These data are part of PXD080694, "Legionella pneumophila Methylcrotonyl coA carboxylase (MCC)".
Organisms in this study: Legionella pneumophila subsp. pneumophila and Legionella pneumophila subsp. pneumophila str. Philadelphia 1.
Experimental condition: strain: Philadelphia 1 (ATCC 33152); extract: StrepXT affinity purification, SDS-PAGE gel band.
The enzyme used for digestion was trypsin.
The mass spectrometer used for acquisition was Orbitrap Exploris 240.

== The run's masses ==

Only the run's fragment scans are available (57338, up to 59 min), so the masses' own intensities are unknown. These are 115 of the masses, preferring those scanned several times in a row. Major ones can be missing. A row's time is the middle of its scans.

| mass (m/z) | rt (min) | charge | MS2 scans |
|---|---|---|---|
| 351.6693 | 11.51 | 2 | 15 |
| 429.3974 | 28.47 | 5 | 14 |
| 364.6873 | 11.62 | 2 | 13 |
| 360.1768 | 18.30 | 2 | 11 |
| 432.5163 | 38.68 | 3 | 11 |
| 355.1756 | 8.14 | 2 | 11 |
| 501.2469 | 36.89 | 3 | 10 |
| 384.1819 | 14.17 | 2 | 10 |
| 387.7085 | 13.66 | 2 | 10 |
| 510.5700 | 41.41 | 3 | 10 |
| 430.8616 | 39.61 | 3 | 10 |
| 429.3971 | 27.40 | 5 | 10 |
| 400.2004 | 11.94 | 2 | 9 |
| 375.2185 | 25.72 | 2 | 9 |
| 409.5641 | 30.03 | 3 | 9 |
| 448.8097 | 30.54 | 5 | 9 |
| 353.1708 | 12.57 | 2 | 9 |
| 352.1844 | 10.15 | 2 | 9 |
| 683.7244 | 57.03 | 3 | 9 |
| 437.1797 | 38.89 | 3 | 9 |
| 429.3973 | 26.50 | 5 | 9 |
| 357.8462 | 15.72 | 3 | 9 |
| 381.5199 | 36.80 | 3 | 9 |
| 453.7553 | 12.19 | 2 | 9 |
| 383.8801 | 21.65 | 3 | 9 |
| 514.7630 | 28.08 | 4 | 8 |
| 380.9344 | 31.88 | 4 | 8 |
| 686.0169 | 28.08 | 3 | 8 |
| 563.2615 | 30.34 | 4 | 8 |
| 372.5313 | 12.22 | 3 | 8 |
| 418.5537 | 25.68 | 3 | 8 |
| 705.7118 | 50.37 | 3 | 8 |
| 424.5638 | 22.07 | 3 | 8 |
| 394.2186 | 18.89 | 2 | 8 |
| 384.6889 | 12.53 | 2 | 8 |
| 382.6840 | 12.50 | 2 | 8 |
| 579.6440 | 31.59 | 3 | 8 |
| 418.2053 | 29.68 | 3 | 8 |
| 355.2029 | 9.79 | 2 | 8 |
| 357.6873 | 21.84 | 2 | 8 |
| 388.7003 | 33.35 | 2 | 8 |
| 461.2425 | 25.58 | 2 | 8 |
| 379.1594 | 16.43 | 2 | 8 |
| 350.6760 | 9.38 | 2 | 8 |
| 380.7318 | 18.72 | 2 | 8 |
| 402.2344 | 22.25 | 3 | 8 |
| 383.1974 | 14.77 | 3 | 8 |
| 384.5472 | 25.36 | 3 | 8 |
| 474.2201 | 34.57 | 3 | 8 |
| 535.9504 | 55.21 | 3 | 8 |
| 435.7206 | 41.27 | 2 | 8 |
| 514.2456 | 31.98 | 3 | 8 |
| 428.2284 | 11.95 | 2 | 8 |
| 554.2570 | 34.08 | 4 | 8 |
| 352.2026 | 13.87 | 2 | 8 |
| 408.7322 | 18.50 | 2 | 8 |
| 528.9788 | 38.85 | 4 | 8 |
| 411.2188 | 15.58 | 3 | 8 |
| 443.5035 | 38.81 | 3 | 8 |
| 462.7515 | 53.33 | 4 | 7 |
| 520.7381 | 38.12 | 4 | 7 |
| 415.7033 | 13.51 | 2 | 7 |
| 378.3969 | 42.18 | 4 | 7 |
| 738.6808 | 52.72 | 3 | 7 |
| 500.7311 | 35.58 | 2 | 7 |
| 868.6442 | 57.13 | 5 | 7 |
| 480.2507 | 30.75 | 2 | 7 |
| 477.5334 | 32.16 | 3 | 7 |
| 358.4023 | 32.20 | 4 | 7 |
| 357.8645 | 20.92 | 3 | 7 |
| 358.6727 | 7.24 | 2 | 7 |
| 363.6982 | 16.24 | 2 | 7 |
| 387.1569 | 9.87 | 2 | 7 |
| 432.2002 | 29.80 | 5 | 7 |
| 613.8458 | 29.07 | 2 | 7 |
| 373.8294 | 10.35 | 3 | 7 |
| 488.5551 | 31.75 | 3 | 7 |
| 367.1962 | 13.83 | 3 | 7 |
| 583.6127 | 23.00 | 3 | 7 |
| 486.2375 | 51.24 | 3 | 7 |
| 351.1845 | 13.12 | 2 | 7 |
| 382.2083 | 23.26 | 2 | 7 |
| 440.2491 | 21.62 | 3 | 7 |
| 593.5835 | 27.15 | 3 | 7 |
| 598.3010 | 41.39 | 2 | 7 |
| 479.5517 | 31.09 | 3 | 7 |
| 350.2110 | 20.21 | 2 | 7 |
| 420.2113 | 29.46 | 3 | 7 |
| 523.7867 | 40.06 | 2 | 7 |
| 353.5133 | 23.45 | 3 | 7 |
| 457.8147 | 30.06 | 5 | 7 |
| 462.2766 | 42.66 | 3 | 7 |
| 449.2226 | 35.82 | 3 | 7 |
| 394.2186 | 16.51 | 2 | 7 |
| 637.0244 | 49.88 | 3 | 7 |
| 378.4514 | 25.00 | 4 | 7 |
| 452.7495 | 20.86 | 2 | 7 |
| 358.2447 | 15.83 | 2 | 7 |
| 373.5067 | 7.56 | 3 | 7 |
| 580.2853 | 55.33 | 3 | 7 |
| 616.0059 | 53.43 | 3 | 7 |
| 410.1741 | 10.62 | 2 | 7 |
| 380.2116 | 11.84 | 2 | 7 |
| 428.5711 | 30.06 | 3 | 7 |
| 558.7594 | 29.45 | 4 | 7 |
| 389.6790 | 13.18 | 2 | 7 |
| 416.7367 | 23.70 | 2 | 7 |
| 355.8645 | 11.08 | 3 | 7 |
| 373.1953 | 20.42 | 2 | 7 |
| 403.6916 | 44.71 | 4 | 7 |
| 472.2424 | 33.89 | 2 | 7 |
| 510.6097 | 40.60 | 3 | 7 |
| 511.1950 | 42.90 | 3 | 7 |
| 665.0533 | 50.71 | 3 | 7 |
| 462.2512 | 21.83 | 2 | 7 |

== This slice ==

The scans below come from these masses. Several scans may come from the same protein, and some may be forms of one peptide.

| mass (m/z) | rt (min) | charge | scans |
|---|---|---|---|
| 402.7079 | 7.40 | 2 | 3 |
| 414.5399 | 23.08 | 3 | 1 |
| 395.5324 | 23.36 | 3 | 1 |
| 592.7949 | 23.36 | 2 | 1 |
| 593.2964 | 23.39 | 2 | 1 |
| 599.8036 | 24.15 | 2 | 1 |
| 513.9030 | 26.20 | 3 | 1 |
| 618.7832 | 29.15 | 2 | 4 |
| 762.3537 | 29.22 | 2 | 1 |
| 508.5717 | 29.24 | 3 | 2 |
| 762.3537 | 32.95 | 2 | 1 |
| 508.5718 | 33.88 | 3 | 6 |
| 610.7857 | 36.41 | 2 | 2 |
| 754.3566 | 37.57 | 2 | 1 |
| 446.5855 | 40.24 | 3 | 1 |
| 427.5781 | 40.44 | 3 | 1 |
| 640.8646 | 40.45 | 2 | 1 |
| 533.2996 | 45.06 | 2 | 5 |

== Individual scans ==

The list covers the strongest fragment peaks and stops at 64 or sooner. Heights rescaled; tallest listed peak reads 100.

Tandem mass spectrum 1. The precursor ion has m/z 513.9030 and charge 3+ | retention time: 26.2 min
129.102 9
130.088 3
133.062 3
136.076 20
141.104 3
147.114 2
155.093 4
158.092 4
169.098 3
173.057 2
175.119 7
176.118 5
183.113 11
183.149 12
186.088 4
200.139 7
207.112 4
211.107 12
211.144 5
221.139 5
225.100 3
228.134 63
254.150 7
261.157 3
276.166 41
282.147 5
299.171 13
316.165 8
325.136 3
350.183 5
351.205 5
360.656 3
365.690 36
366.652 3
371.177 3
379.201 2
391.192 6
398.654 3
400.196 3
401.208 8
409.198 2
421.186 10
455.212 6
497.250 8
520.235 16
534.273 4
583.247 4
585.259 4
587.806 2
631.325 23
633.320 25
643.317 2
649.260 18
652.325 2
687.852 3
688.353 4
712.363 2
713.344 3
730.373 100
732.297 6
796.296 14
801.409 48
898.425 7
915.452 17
Leading candidate: M(+15.99)RTEDM(+15.99)LPIC(+57.02)NK
Est. probability: 0.90
Lower-ranked matches: none
Source protein: Oxaloacetate decarboxylase alpha subunit (lpg0466, Q5ZYA6)
Peak labels: y1 (147.11); y2 (261.16); y3 (421.19); y4 (534.27); y5 (631.33); y5^2+ (316.17); b5 (649.26); b5^2+ (325.14); b6 (796.30); b6^2+ (398.65); y1-H2O (129.10); y1-NH3 (130.09); b6-CH4SO (732.30)

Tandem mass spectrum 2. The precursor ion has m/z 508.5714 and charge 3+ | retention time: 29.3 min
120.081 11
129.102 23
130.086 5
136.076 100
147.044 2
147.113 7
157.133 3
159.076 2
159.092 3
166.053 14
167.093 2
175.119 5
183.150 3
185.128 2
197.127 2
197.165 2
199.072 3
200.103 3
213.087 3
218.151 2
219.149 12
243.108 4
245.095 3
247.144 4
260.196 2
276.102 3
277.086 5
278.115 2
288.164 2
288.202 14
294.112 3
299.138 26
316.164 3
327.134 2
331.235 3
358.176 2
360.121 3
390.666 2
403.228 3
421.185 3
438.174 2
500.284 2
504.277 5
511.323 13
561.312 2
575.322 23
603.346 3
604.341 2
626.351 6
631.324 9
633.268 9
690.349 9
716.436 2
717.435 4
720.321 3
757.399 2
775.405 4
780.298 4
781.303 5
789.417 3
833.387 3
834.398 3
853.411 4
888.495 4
Against scan 1, this peptide measures about 15.99 Da lighter. Recurring here: that scan's y1, y3, y5 and y5^2+. Shifted by that mass: that scan's b5 to 633.27, b6 to 780.30.
Leading candidate: MRTEDM(+15.99)LPIC(+57.02)NK
Est. probability: 0.90
Lower-ranked matches: none
Source protein: Oxaloacetate decarboxylase alpha subunit (lpg0466, Q5ZYA6)
Peak labels: y1 (147.11); y3 (421.19); y5 (631.32); y5^2+ (316.16); b5 (633.27); b6 (780.30); y1-H2O (129.10); y1-NH3 (130.09)

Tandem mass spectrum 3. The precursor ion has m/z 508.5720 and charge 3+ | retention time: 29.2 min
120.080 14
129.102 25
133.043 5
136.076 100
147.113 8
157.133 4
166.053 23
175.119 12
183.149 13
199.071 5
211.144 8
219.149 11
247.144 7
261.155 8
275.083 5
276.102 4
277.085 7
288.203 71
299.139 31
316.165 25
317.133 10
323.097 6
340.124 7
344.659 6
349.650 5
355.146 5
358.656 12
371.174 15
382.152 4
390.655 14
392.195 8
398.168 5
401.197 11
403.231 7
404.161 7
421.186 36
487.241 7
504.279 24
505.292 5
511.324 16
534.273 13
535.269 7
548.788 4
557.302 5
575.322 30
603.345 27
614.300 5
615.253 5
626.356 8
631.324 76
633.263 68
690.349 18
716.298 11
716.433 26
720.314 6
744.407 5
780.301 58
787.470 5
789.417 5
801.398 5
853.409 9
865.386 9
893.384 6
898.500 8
Same precursor as scan 2 and at about the same time. Shared peaks include scan 2's b5, b6, y1, y3, y5 and y5^2+.
Leading candidate: MRTEDM(+15.99)LPIC(+57.02)NK
Est. probability: 0.99
Lower-ranked matches: none
Source protein: Oxaloacetate decarboxylase alpha subunit (lpg0466, Q5ZYA6)
Peak labels: y1 (147.11); y2 (261.16); y3 (421.19); y4 (534.27); y5 (631.32); y5^2+ (316.17); y6 (744.41); b5 (633.26); b5^2+ (317.13); b6 (780.30); b6^2+ (390.66); b7 (893.38); y1-H2O (129.10); y3-NH3 (404.16); y5-NH3 (614.30); b5-H2O (615.25); b6-CH4SO (716.30); a7 (865.39); prec-CH4SO^3+ (487.24); int. PIC(+57.02) (371.17); imm(C(cam)) (133.04)

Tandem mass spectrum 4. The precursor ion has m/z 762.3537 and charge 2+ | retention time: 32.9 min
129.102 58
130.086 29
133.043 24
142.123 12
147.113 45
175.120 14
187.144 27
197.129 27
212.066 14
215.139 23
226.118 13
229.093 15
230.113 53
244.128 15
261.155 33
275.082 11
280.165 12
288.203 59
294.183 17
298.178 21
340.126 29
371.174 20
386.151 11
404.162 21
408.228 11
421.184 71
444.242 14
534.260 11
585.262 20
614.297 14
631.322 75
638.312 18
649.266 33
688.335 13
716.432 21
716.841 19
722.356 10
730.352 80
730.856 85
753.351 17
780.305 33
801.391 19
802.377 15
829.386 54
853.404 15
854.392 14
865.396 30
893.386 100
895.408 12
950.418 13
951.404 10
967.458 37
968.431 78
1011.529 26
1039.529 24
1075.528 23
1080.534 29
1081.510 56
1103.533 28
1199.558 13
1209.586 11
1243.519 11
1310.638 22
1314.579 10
The same neutral mass as scan 2, at another charge, but 4 min later. A modification may sit on another residue here, which would move the fragments between the two sites. Shared peaks include scan 2's b6, y1, y3 and y5.
Leading candidate: M(+15.99)RTEDMLPIC(+57.02)NK
Est. probability: 0.95
Lower-ranked matches: MRTEDM(+15.99)LPIC(+57.02)NK (0.05)
The site of the modification is ambiguous.
Source protein: Oxaloacetate decarboxylase alpha subunit (lpg0466, Q5ZYA6)
Peak labels (top candidate): y1 (147.11); y2 (261.16); y3 (421.18); y4 (534.26); y5 (631.32); b5 (649.27); b6 (780.31); b7 (893.39); b9 (1103.53); y1-H2O (129.10); y1-NH3 (130.09); y2-NH3 (244.13); y3-NH3 (404.16); y5-NH3 (614.30); b5-CH4SO (585.26); b7-CH4SO (829.39); b9-CH4SO (1039.53); b10-CH4SO (1199.56); a9 (1075.53); prec-CH4SO^2+ (730.35); prec-H2O^2+ (753.35); int. PIC(+57.02) (371.17); imm(C(cam)) (133.04); prec-CH4SO^2+ isotope (730.86)

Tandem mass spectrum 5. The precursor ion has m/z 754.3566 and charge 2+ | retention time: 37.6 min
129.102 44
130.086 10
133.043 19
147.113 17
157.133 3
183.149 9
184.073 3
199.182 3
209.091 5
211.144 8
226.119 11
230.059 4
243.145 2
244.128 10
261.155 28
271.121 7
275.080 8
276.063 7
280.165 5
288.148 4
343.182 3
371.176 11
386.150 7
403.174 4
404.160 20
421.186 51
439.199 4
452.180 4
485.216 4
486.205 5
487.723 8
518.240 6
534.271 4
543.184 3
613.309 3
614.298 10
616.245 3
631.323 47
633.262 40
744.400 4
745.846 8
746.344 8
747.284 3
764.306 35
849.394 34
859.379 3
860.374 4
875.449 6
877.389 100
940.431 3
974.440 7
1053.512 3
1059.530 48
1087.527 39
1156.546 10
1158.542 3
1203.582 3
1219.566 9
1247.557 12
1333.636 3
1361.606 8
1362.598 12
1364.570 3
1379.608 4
Compared with scan 2, the neutral mass is about 15.99 Da lighter. Recurring here: that scan's b5, y1, y3 and y5. Moved by the same mass: scan 2's b6 to 764.31.
Leading candidate: MRTEDMLPIC(+57.02)NK
Est. probability: 0.99
Lower-ranked matches: none
Source protein: Oxaloacetate decarboxylase alpha subunit (lpg0466, Q5ZYA6)
Peak labels: y1 (147.11); y2 (261.16); y3 (421.19); y4 (534.27); y5 (631.32); y6 (744.40); y7 (875.45); b2 (288.15); b4 (518.24); b5 (633.26); b6 (764.31); b7 (877.39); b7^2+ (439.20); b8 (974.44); b8^2+ (487.72); b9 (1087.53); b10 (1247.56); b11 (1361.61); y1-H2O (129.10); y1-NH3 (130.09); y2-H2O (243.15); y2-NH3 (244.13); y3-H2O (403.17); y3-NH3 (404.16); y5-NH3 (614.30); b2-NH3 (271.12); b5-NH3 (616.25); b6-NH3 (747.28); b7-H2O (859.38); a7 (849.39); a9 (1059.53); a10 (1219.57); prec-NH3^2+ (745.85); int. LP-CO (183.15); int. LP (211.14); int. C(+57.02)N (275.08); int. PIC(+57.02) (371.18); int. PIC(+57.02)N (485.22); imm(C(cam)) (133.04); prec-NH3^2+ isotope (746.34); b11 isotope (1362.60)

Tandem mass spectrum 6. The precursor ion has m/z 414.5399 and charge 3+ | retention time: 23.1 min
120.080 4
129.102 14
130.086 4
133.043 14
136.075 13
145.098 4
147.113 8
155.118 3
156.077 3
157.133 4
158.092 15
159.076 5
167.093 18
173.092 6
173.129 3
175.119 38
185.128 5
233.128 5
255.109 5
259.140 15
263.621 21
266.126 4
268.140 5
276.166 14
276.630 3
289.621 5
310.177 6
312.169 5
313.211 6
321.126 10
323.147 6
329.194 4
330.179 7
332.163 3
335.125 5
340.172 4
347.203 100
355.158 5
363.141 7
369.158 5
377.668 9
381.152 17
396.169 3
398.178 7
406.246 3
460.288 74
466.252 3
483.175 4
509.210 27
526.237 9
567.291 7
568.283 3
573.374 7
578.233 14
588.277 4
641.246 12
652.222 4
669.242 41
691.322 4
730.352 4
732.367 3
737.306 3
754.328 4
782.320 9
Leading candidate: (+57.02)-DAHQC(+57.02)LIATR
Est. probability: 0.45
Lower-ranked matches: DAH(+57.02)QC(+57.02)LIATR (0.20); D(+57.02)AHQC(+57.02)LIATR (0.10)
The site of the modification is ambiguous.
Source protein: Oxaloacetate decarboxylase alpha subunit (lpg0466, Q5ZYA6), if the peptide is right
Peak labels (top candidate): y1 (175.12); y2 (276.17); y3 (347.20); y4 (460.29); y5 (573.37); b3 (381.15); b4 (509.21); b4^2+ (255.11); b5 (669.24); b5^2+ (335.13); b6 (782.32); y1-NH3 (158.09); y2-NH3 (259.14); y3-H2O (329.19); y3-NH3 (330.18); b3-H2O (363.14); a5 (641.25); a6 (754.33); int. AT-CO (145.10); int. IA-CO (157.13); int. AT (173.09); int. IA (185.13); int. HQ (266.13); imm(C(cam)) (133.04)

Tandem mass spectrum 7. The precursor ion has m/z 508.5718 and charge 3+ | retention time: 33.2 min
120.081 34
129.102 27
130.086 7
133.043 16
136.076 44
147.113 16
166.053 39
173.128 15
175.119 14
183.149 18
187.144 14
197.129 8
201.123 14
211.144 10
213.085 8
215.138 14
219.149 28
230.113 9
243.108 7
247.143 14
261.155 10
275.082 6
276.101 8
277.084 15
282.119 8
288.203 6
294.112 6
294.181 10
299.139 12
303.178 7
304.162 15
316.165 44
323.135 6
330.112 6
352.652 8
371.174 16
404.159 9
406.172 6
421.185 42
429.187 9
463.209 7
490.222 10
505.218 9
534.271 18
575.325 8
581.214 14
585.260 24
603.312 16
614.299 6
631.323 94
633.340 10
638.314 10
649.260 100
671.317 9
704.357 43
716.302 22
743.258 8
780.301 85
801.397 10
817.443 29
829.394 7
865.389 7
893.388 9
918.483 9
The same precursor as scan 3, but 4 min later. A modification may sit on another residue here, which would move the fragments between the two sites. Recurring here: that scan's b6, b7, y1, y2, y3, y4, y5 and y5^2+.
Leading candidate: M(+15.99)RTEDMLPIC(+57.02)NK
Est. probability: 0.98
Lower-ranked matches: none
Source protein: Oxaloacetate decarboxylase alpha subunit (lpg0466, Q5ZYA6)
Peak labels: y1 (147.11); y2 (261.16); y3 (421.19); y4 (534.27); y5 (631.32); y5^2+ (316.17); b5 (649.26); b6 (780.30); b7 (893.39); y1-H2O (129.10); y1-NH3 (130.09); y3-NH3 (404.16); y5-NH3 (614.30); b5-CH4SO (585.26); b6-CH4SO (716.30); a7 (865.39); int. PIC(+57.02) (371.17); imm(C(cam)) (133.04)

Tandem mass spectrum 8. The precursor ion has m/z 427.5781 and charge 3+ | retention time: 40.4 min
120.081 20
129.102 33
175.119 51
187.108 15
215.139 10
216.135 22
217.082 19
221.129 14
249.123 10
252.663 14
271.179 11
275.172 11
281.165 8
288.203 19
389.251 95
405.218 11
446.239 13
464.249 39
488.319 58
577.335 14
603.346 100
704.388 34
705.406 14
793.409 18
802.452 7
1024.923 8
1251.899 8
Leading candidate: SKTFITDVTLR
Est. probability: 0.99
Lower-ranked matches: none
Source protein: Oxaloacetate decarboxylase alpha subunit (lpg0466, Q5ZYA6)
Peak labels: y1 (175.12); y2 (288.20); y3 (389.25); y4 (488.32); y5 (603.35); y6 (704.39); b2 (216.14); b4 (464.25); b5 (577.34); b7 (793.41); y2-NH3 (271.18); b4-H2O (446.24); int. IT (215.14); int. TD (217.08); int. TF-CO (221.13); int. TF (249.12); imm(F) (120.08)

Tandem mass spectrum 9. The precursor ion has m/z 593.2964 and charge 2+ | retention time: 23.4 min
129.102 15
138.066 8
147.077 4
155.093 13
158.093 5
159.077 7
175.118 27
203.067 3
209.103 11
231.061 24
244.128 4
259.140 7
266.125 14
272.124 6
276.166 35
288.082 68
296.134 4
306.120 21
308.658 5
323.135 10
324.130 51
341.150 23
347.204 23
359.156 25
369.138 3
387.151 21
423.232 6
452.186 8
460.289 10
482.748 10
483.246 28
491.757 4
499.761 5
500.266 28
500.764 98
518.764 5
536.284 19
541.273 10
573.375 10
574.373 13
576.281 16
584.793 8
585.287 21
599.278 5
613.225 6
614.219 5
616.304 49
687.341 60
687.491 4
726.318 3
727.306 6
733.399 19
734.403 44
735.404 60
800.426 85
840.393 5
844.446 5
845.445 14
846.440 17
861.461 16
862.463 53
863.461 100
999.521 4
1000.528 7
Leading candidate: DAHQC(+57.02)LIATR as its M+1 isotope
Est. probability: 0.99
Lower-ranked matches: none
Source protein: Oxaloacetate decarboxylase alpha subunit (lpg0466, Q5ZYA6)
Peak labels: y1 (175.12); y2 (276.17); y3 (347.20); y4 (460.29); y5 (573.38); y6 (733.40); y7 (861.46); y8^2+ (499.76); b3 (324.13); b4 (452.19); y1-NH3 (158.09); y2-NH3 (259.14); y7-NH3 (844.45); b3-H2O (306.12); a2 (159.08); a3 (296.13); y8^2+ isotope (500.27); y5 isotope (574.37); y6 isotope (734.40); y7-NH3 isotope (845.45); y7 isotope (862.46)

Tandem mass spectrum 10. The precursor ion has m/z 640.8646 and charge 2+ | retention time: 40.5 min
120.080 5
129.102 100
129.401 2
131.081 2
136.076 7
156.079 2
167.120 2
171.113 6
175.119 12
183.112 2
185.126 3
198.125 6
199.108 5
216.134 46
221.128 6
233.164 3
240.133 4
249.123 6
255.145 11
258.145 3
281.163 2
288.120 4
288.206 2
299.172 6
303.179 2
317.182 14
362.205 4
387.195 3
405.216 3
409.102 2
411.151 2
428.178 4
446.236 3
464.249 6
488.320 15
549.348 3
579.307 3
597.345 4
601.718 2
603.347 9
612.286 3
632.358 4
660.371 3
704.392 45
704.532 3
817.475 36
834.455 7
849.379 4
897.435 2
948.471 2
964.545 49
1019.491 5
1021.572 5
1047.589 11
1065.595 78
Same neutral mass as scan 8, at another charge and at about the same time. The peaks in common include that scan's b2, b4, y1, y2, y4, y5 and y6.
Leading candidate: SKTFITDVTLR
Est. probability: 0.99
Lower-ranked matches: none
Source protein: Oxaloacetate decarboxylase alpha subunit (lpg0466, Q5ZYA6)
Peak labels: y1 (175.12); y2 (288.21); y4 (488.32); y5 (603.35); y6 (704.39); y7 (817.48); y8 (964.55); y9 (1065.60); y10^2+ (597.35); b2 (216.13); b3 (317.18); b4 (464.25); y9-H2O (1047.59); b2-H2O (198.13); b2-NH3 (199.11); b3-H2O (299.17); b4-H2O (446.24); b6-H2O (660.37); prec-NH3^2+ (632.36); int. TF-CO (221.13); int. TF (249.12); int. TFI (362.21); imm(F) (120.08)

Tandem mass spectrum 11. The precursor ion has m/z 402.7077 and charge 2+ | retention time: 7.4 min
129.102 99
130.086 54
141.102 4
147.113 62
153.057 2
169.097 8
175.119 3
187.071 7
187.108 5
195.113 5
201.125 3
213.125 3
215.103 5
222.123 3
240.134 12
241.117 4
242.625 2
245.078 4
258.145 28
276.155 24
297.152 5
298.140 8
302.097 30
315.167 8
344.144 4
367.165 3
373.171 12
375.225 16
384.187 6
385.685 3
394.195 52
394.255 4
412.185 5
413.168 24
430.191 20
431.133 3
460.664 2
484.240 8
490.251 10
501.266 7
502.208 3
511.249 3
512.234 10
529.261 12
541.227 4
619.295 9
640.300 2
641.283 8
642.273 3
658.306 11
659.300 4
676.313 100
Leading candidate: VSAGDEVK
Est. probability: 0.95
Lower-ranked matches: none
Source protein: a variant or close relative of Oxaloacetate decarboxylase alpha subunit (lpg0466, Q5ZYA6)
Peak labels: y1 (147.11); y3 (375.23); y4 (490.25); b2 (187.11); b3 (258.15); b4 (315.17); b5 (430.19); b7 (658.31); y1-H2O (129.10); y1-NH3 (130.09); y5-H2O (529.26); b2-H2O (169.10); b3-H2O (240.13); b4-H2O (297.15); b5-H2O (412.19); b6-H2O (541.23); b7-H2O (640.30); prec-NH3^2+ (394.20); int. DE (245.08); int. GDE (302.10); int. DEV (344.14)

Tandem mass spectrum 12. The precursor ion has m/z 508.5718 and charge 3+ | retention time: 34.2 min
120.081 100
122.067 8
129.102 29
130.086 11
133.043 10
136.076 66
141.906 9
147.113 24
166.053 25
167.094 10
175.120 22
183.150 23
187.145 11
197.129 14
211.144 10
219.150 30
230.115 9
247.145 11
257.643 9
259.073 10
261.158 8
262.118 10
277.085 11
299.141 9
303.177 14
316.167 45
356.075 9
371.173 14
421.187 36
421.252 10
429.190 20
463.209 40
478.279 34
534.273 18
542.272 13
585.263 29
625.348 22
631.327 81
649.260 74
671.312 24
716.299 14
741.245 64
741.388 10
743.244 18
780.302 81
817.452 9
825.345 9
Same precursor as scan 7. Shared peaks include that scan's b5, b6, y1, y2, y3, y4, y5 and y5^2+.
Leading candidate: M(+15.99)RTEDMLPIC(+57.02)NK
Est. probability: 0.98
Lower-ranked matches: none
Source protein: Oxaloacetate decarboxylase alpha subunit (lpg0466, Q5ZYA6)
Peak labels: y1 (147.11); y2 (261.16); y3 (421.19); y4 (534.27); y5 (631.33); y5^2+ (316.17); b5 (649.26); b6 (780.30); y1-H2O (129.10); y1-NH3 (130.09); b5-CH4SO (585.26); int. PIC(+57.02) (371.17); imm(C(cam)) (133.04)

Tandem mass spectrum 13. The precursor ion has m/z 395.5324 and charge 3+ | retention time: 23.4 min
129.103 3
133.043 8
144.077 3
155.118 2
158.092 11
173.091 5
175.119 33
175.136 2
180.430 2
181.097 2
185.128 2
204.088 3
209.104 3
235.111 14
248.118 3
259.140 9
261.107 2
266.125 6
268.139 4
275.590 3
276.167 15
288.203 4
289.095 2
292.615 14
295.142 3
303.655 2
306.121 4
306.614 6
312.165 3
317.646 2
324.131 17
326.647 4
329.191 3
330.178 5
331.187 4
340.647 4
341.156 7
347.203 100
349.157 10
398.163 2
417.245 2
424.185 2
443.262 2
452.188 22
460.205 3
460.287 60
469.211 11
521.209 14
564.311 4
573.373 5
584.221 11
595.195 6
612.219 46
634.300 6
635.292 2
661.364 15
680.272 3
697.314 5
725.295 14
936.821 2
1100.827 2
Leading candidate: DAHQC(+57.02)LIATR
Est. probability: 0.99
Lower-ranked matches: none
Source protein: Oxaloacetate decarboxylase alpha subunit (lpg0466, Q5ZYA6)
Peak labels: y1 (175.12); y2 (276.17); y3 (347.20); y4 (460.29); y5 (573.37); b3 (324.13); b4 (452.19); b5 (612.22); b5^2+ (306.61); b6 (725.30); y1-NH3 (158.09); y2-NH3 (259.14); y3-H2O (329.19); y3-NH3 (330.18); y4-NH3 (443.26); b3-H2O (306.12); b5-NH3 (595.20); a5 (584.22); int. AT (173.09); int. IA (185.13); int. AH (209.10); int. HQ (266.13); int. QC(+57.02) (289.10); imm(C(cam)) (133.04)

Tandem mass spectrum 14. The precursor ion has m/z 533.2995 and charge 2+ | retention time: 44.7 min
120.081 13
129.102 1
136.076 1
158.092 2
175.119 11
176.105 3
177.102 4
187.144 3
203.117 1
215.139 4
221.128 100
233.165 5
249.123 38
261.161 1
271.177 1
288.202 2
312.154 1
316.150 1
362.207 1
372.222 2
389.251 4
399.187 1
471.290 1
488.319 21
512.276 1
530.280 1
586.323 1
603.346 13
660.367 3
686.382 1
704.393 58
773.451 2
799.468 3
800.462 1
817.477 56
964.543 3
Compared with scan 8, this peptide measures about 215.13 Da lighter. The peaks in common include that scan's y1, y2, y3, y4, y5 and y6. Moved by the same mass: scan 8's b4 to 249.12 (b2 here), b5 to 362.21 (b3 here).
Leading candidate: TFITDVTLR
Est. probability: 0.99
Lower-ranked matches: none
Source protein: Oxaloacetate decarboxylase alpha subunit (lpg0466, Q5ZYA6)
Peak labels: y1 (175.12); y2 (288.20); y3 (389.25); y4 (488.32); y5 (603.35); y6 (704.39); y7 (817.48); y8 (964.54); b2 (249.12); b3 (362.21); y1-NH3 (158.09); y2-NH3 (271.18); y3-NH3 (372.22); y4-NH3 (471.29); y5-NH3 (586.32); y6-H2O (686.38); y7-H2O (799.47); a2 (221.13); int. IT-CO (187.14); int. IT (215.14); int. FI-CO (233.17); int. FI (261.16); int. TDV (316.15); imm(F) (120.08)

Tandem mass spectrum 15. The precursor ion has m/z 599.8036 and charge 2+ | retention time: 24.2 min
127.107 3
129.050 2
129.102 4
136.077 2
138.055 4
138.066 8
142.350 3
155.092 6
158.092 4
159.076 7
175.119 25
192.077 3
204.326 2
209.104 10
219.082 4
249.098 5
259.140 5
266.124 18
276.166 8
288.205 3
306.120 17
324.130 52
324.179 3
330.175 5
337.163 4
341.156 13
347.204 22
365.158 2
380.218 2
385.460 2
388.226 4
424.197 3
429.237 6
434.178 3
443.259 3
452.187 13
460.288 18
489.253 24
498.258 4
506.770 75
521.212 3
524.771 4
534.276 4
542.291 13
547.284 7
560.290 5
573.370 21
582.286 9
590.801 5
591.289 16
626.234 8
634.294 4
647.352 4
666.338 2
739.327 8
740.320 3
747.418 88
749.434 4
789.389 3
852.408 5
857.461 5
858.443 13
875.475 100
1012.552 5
Compared with scan 13, this peptide measures about 14.02 Da heavier. The peaks in common include that scan's b3, b4, y1, y2, y3, y4 and y5. Moved by the same mass: that scan's b5 to 626.23, b6 to 739.33.
Leading candidate: DAHQC(+71.04)LIATR
Est. probability: 0.90
Lower-ranked matches: none
Source protein: Oxaloacetate decarboxylase alpha subunit (lpg0466, Q5ZYA6)
Peak labels: y1 (175.12); y2 (276.17); y3 (347.20); y4 (460.29); y5 (573.37); y6 (747.42); y7 (875.48); y8^2+ (506.77); y9^2+ (542.29); b3 (324.13); b4 (452.19); b5 (626.23); b6 (739.33); b7 (852.41); y1-NH3 (158.09); y2-NH3 (259.14); y3-NH3 (330.18); y4-NH3 (443.26); y7-H2O (857.46); y7-NH3 (858.44); y7-H2O^2+ (429.24); y8-NH3^2+ (498.26); b3-H2O (306.12); b4-H2O (434.18); a2 (159.08); a4 (424.20); prec-H2O^2+ (590.80); prec-NH3^2+ (591.29); int. AH (209.10); int. HQ (266.12); int. AHQ (337.16)

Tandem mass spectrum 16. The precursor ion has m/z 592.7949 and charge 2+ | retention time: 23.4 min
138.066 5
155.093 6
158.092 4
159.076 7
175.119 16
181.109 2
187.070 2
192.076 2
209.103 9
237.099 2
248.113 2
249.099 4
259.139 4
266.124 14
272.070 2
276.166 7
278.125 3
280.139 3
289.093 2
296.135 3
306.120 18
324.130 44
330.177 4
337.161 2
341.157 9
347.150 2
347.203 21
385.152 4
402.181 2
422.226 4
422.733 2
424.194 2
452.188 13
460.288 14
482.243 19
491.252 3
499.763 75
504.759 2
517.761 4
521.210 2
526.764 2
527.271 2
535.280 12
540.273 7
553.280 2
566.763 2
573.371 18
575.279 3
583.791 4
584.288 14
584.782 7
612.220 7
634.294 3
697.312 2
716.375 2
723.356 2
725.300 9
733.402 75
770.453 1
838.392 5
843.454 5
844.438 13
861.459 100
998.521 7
The same neutral mass as scan 13, in a different charge state and at about the same time. Recurring here: scan 13's b4, b5, b6, y1, y2, y3, y4 and y5.
Leading candidate: DAHQC(+57.02)LIATR
Est. probability: 0.99
Lower-ranked matches: none
Source protein: Oxaloacetate decarboxylase alpha subunit (lpg0466, Q5ZYA6)
Peak labels: y1 (175.12); y2 (276.17); y3 (347.20); y4 (460.29); y5 (573.37); y6 (733.40); y7 (861.46); y8 (998.52); y8^2+ (499.76); y9^2+ (535.28); b2 (187.07); b3 (324.13); b4 (452.19); b5 (612.22); b6 (725.30); b7 (838.39); y1-NH3 (158.09); y2-NH3 (259.14); y3-NH3 (330.18); y6-NH3 (716.38); y7-H2O (843.45); y7-NH3 (844.44); y7-H2O^2+ (422.23); y8-NH3^2+ (491.25); y9-NH3^2+ (526.76); b3-H2O (306.12); a2 (159.08); a3 (296.14); a4 (424.19); a6 (697.31); prec-H2O^2+ (583.79); int. AH-CO (181.11); int. AH (209.10); int. HQ (266.12); int. AHQ (337.16); int. QC(+57.02)L (402.18); y9-NH3^2+ isotope (527.27)

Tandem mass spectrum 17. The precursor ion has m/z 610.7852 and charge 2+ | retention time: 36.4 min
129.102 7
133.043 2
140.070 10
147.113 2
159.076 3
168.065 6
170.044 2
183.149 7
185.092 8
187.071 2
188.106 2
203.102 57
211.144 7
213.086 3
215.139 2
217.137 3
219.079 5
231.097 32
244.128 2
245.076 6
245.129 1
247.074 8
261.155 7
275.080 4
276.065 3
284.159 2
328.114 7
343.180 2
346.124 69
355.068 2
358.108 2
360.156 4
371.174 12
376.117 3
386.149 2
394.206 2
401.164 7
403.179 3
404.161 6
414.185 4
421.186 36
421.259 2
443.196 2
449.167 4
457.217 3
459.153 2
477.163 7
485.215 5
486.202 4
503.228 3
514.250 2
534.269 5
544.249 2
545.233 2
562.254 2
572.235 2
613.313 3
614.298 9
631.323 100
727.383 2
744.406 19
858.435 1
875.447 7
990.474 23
Relative to scan 5, the neutral mass is about 287.14 Da lighter. Shared peaks include that scan's y1, y2, y3, y4, y5, y6 and y7. Moved by the same mass: scan 5's b4 to 231.10 (b2 here), b5 to 346.12 (b3 here), b6 to 477.16 (b4 here).
Leading candidate: TEDMLPIC(+57.02)NK
Est. probability: 0.99
Lower-ranked matches: none
Source protein: Oxaloacetate decarboxylase alpha subunit (lpg0466, Q5ZYA6)
Peak labels: y1 (147.11); y2 (261.16); y3 (421.19); y4 (534.27); y5 (631.32); y6 (744.41); y7 (875.45); y8 (990.47); b2 (231.10); b3 (346.12); b4 (477.16); y1-H2O (129.10); y2-NH3 (244.13); y3-H2O (403.18); y3-NH3 (404.16); y5-NH3 (614.30); y6-NH3 (727.38); b2-H2O (213.09); b3-H2O (328.11); b4-H2O (459.15); b5-H2O (572.24); a2 (203.10); a4 (449.17); int. LP-CO (183.15); int. LP (211.14); int. DM-CO (219.08); int. ED (245.08); int. DM (247.07); int. C(+57.02)N (275.08); int. EDM-H2O (358.11); int. DML (360.16); int. PIC(+57.02) (371.17); int. EDM (376.12); int. PIC(+57.02)N (485.22); imm(C(cam)) (133.04)

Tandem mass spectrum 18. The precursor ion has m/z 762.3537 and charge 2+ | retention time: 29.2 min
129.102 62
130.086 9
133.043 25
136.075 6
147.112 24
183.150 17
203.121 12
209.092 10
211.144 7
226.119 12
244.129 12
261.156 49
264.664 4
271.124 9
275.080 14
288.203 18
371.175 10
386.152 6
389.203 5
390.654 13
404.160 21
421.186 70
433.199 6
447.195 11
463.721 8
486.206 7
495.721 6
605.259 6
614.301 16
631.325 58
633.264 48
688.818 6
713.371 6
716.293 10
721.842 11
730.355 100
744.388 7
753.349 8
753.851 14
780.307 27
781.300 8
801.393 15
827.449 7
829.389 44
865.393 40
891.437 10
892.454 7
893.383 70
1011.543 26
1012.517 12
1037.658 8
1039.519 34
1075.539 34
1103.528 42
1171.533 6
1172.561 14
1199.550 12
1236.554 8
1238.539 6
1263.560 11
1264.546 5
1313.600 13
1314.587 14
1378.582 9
The same precursor as scan 4, but 4 min earlier. A modification may sit on another residue here, which would move the fragments between the two sites. The peaks in common include scan 4's b6, b7, b9, y1, y2, y3 and y5.
Leading candidate: MRTEDM(+15.99)LPIC(+57.02)NK
Est. probability: 0.99
Lower-ranked matches: none
Source protein: Oxaloacetate decarboxylase alpha subunit (lpg0466, Q5ZYA6)
Peak labels: y1 (147.11); y2 (261.16); y3 (421.19); y5 (631.33); y7 (891.44); y10 (1236.55); b3 (389.20); b5 (633.26); b6 (780.31); b6^2+ (390.65); b7 (893.38); b7^2+ (447.20); b8^2+ (495.72); b9 (1103.53); b10 (1263.56); y1-H2O (129.10); y1-NH3 (130.09); y2-NH3 (244.13); y3-NH3 (404.16); y5-NH3 (614.30); y7-CH4SO (827.45); y10-CH4SO (1172.56); b2-NH3 (271.12); b7-CH4SO (829.39); b9-CH4SO (1039.52); b10-CH4SO (1199.55); b11-CH4SO (1313.60); a7 (865.39); prec-CH4SO^2+ (730.36); prec-H2O^2+ (753.35); prec-NH3^2+ (753.85); int. LP-CO (183.15); int. LP (211.14); int. C(+57.02)N (275.08); int. PIC(+57.02) (371.18); imm(C(cam)) (133.04)

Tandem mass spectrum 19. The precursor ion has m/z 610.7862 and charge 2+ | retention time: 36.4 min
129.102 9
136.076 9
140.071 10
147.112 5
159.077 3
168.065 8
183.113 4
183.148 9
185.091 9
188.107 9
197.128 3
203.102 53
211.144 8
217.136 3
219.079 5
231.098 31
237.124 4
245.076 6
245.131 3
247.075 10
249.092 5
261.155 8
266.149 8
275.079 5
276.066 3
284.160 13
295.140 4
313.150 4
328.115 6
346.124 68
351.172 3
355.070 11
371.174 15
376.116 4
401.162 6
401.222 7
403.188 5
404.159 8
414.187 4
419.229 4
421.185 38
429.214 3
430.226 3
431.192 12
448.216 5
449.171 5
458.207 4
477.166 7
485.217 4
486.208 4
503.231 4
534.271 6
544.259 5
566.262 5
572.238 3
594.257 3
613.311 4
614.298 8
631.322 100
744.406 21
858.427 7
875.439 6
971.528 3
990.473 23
The same precursor as scan 17 and at about the same time. The peaks in common include that scan's y1, y2, y3, y4, y5, y6, y7 and y8.
Leading candidate: TEDMLPIC(+57.02)NK
Est. probability: 0.99
Lower-ranked matches: none
Source protein: Oxaloacetate decarboxylase alpha subunit (lpg0466, Q5ZYA6)
Peak labels: y1 (147.11); y2 (261.16); y3 (421.19); y4 (534.27); y5 (631.32); y6 (744.41); y7 (875.44); y8 (990.47); b2 (231.10); b3 (346.12); b4 (477.17); y1-H2O (129.10); y3-NH3 (404.16); y5-NH3 (614.30); y7-NH3 (858.43); b3-H2O (328.12); b5-H2O (572.24); a2 (203.10); a4 (449.17); int. LP-CO (183.15); int. LP (211.14); int. ML-CO (217.14); int. DM-CO (219.08); int. ED (245.08); int. ML (245.13); int. DM (247.08); int. C(+57.02)N (275.08); int. PIC(+57.02) (371.17); int. EDM (376.12); int. PIC(+57.02)N (485.22)

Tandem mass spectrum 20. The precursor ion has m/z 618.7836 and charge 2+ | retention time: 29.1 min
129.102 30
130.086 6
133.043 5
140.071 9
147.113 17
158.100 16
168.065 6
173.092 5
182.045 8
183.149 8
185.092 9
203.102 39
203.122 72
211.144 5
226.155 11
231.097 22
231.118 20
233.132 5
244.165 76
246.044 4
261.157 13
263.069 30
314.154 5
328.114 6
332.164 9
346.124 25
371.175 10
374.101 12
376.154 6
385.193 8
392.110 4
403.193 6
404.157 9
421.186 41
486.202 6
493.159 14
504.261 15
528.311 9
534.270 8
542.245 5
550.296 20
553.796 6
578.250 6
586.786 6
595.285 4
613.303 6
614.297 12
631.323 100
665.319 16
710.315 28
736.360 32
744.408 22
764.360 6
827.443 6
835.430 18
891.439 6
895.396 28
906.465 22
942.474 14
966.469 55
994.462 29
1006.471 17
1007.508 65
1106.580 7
Against scan 19, this peptide measures about 15.99 Da heavier. Shared peaks include scan 19's b2, b3, y1, y2, y3, y4, y5 and y6. Moved by the same mass: that scan's b4 to 493.16, y7 to 891.44, y8 to 1006.47.
Leading candidate: TEDM(+15.99)LPIC(+57.02)NK
Est. probability: 0.99
Lower-ranked matches: none
Source protein: Oxaloacetate decarboxylase alpha subunit (lpg0466, Q5ZYA6)
Peak labels: y1 (147.11); y2 (261.16); y3 (421.19); y4 (534.27); y5 (631.32); y6 (744.41); y7 (891.44); y8 (1006.47); b2 (231.10); b3 (346.12); b4 (493.16); y1-H2O (129.10); y1-NH3 (130.09); y3-NH3 (404.16); y5-NH3 (614.30); y7-CH4SO (827.44); y8-CH4SO (942.47); b3-H2O (328.11); b5-CH4SO (542.25); a2 (203.10); prec-CH4SO^2+ (586.79); int. PIC(+57.02) (371.18); int. EDM(+15.99)-H2O (374.10); int. DM(+15.99)L (376.15); int. EDM(+15.99) (392.11); imm(C(cam)) (133.04)

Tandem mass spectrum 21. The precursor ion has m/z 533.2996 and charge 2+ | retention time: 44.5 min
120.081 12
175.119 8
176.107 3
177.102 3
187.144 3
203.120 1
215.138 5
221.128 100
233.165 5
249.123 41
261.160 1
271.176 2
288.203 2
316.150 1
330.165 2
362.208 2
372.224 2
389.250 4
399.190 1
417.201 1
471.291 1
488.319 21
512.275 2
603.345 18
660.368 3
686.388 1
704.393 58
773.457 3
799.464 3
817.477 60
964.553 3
The same precursor as scan 14 and at about the same time. Shared peaks include scan 14's y1, y2, y3, y4, y5, y6, y7 and y8.
Leading candidate: TFITDVTLR
Est. probability: 0.99
Lower-ranked matches: none
Source protein: Oxaloacetate decarboxylase alpha subunit (lpg0466, Q5ZYA6)
Peak labels: y1 (175.12); y2 (288.20); y3 (389.25); y4 (488.32); y5 (603.35); y6 (704.39); y7 (817.48); y8 (964.55); b2 (249.12); b3 (362.21); y2-NH3 (271.18); y3-NH3 (372.22); y4-NH3 (471.29); y6-H2O (686.39); y7-H2O (799.46); a2 (221.13); int. IT-CO (187.14); int. IT (215.14); int. FI-CO (233.17); int. FI (261.16); int. TDV (316.15); int. ITD (330.17); int. TDVT (417.20); imm(F) (120.08)

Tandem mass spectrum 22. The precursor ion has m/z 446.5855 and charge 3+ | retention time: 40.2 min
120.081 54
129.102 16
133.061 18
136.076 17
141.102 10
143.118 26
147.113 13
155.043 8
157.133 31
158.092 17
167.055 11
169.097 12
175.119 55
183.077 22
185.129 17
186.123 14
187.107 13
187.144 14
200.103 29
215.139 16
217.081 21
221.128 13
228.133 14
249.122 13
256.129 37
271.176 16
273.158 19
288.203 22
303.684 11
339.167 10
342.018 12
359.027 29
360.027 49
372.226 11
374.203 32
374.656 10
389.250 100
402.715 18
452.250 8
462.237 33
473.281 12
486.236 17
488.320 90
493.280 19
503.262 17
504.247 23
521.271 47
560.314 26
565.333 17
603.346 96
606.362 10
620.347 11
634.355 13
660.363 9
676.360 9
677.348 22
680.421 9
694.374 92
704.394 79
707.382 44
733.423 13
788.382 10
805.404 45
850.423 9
Leading candidate: SK(+57.02)TFITDVTLR
Est. probability: 0.40
Lower-ranked matches: (+57.02)-SKTFITDVTLR (0.35)
The site of the modification is ambiguous.
Source protein: Oxaloacetate decarboxylase alpha subunit (lpg0466, Q5ZYA6), if the peptide is right
Peak labels (top candidate): y1 (175.12); y2 (288.20); y3 (389.25); y4 (488.32); y5 (603.35); y6 (704.39); b2 (273.16); b3 (374.20); b4 (521.27); b5 (634.36); b7 (850.42); y1-NH3 (158.09); y2-NH3 (271.18); y3-NH3 (372.23); y3-H2O^2+ (186.12); b2-NH3 (256.13); b4-H2O (503.26); b4-NH3 (504.25); a4 (493.28); a5 (606.36); int. IT-CO (187.14); int. IT (215.14); int. TD (217.08); int. TF-CO (221.13); int. TF (249.12); imm(F) (120.08)

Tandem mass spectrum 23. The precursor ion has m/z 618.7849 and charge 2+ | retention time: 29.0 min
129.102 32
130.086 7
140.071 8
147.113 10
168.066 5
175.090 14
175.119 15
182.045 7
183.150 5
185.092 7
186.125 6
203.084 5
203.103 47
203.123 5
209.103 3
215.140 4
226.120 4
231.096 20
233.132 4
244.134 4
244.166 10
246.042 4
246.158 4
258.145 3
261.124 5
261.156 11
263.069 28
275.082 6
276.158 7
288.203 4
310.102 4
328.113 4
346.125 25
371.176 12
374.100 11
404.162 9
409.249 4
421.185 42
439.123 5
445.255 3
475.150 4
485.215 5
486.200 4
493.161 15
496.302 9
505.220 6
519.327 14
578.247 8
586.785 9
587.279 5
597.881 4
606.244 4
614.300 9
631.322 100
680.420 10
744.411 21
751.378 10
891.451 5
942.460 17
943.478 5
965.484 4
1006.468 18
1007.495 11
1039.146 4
Same precursor as scan 20 and at about the same time. Recurring here: that scan's b4, y1, y2, y3, y5, y6, y7 and y8.
Leading candidate: TEDM(+15.99)LPIC(+57.02)NK
Est. probability: 0.99
Lower-ranked matches: none
Source protein: Oxaloacetate decarboxylase alpha subunit (lpg0466, Q5ZYA6)
Peak labels: y1 (147.11); y2 (261.16); y3 (421.19); y5 (631.32); y6 (744.41); y7 (891.45); y8 (1006.47); b2 (231.10); b3 (346.13); b4 (493.16); b5 (606.24); y1-H2O (129.10); y1-NH3 (130.09); y3-NH3 (404.16); y5-NH3 (614.30); b3-H2O (328.11); b4-H2O (475.15); a2 (203.10); a5 (578.25); prec-CH4SO^2+ (586.79); int. M(+15.99)L-CO (233.13); int. M(+15.99)L (261.12); int. DM(+15.99) (263.07); int. C(+57.02)N (275.08); int. PIC(+57.02) (371.18); int. PIC(+57.02)N (485.22)

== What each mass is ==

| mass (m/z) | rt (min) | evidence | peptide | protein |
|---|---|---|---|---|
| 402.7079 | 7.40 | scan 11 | VSAGDEVK | a variant or close relative of Oxaloacetate decarboxylase alpha subunit (Q5ZYA6) |
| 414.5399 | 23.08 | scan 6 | (+57.02)-DAHQC(+57.02)LIATR (only a guess) | Oxaloacetate decarboxylase alpha subunit (Q5ZYA6), if the peptide is right |
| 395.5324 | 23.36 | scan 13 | DAHQC(+57.02)LIATR | Oxaloacetate decarboxylase alpha subunit (Q5ZYA6) |
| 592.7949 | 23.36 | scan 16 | DAHQC(+57.02)LIATR | Oxaloacetate decarboxylase alpha subunit (Q5ZYA6) |
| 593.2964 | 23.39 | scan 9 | DAHQC(+57.02)LIATR as its M+1 isotope | Oxaloacetate decarboxylase alpha subunit (Q5ZYA6) |
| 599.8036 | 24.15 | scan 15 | DAHQC(+71.04)LIATR | Oxaloacetate decarboxylase alpha subunit (Q5ZYA6) |
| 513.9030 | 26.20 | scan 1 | M(+15.99)RTEDM(+15.99)LPIC(+57.02)NK | Oxaloacetate decarboxylase alpha subunit (Q5ZYA6) |
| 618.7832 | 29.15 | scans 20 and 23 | TEDM(+15.99)LPIC(+57.02)NK | Oxaloacetate decarboxylase alpha subunit (Q5ZYA6) |
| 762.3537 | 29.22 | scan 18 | MRTEDM(+15.99)LPIC(+57.02)NK | Oxaloacetate decarboxylase alpha subunit (Q5ZYA6) |
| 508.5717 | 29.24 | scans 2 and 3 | MRTEDM(+15.99)LPIC(+57.02)NK | Oxaloacetate decarboxylase alpha subunit (Q5ZYA6) |
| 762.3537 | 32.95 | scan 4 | M(+15.99)RTEDMLPIC(+57.02)NK (site uncertain) | Oxaloacetate decarboxylase alpha subunit (Q5ZYA6) |
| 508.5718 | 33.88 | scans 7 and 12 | M(+15.99)RTEDMLPIC(+57.02)NK | Oxaloacetate decarboxylase alpha subunit (Q5ZYA6) |
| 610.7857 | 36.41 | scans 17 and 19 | TEDMLPIC(+57.02)NK | Oxaloacetate decarboxylase alpha subunit (Q5ZYA6) |
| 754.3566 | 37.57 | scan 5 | MRTEDMLPIC(+57.02)NK | Oxaloacetate decarboxylase alpha subunit (Q5ZYA6) |
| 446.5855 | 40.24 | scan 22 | SK(+57.02)TFITDVTLR (only a guess) | Oxaloacetate decarboxylase alpha subunit (Q5ZYA6), if the peptide is right |
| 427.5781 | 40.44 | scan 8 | SKTFITDVTLR | Oxaloacetate decarboxylase alpha subunit (Q5ZYA6) |
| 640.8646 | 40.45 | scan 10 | SKTFITDVTLR | Oxaloacetate decarboxylase alpha subunit (Q5ZYA6) |
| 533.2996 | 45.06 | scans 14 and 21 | TFITDVTLR | Oxaloacetate decarboxylase alpha subunit (Q5ZYA6) |

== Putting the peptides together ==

- Scans 1, 2, 3, 4, 5, 7, 8, 9, 10, 11, 12, 13, 14, 15, 16, 17, 18, 19, 20, 21 and 23: 6 peptides of Oxaloacetate decarboxylase alpha subunit (lpg0466, Q5ZYA6) or of its close relatives. Scans 6 and 22 may belong here too.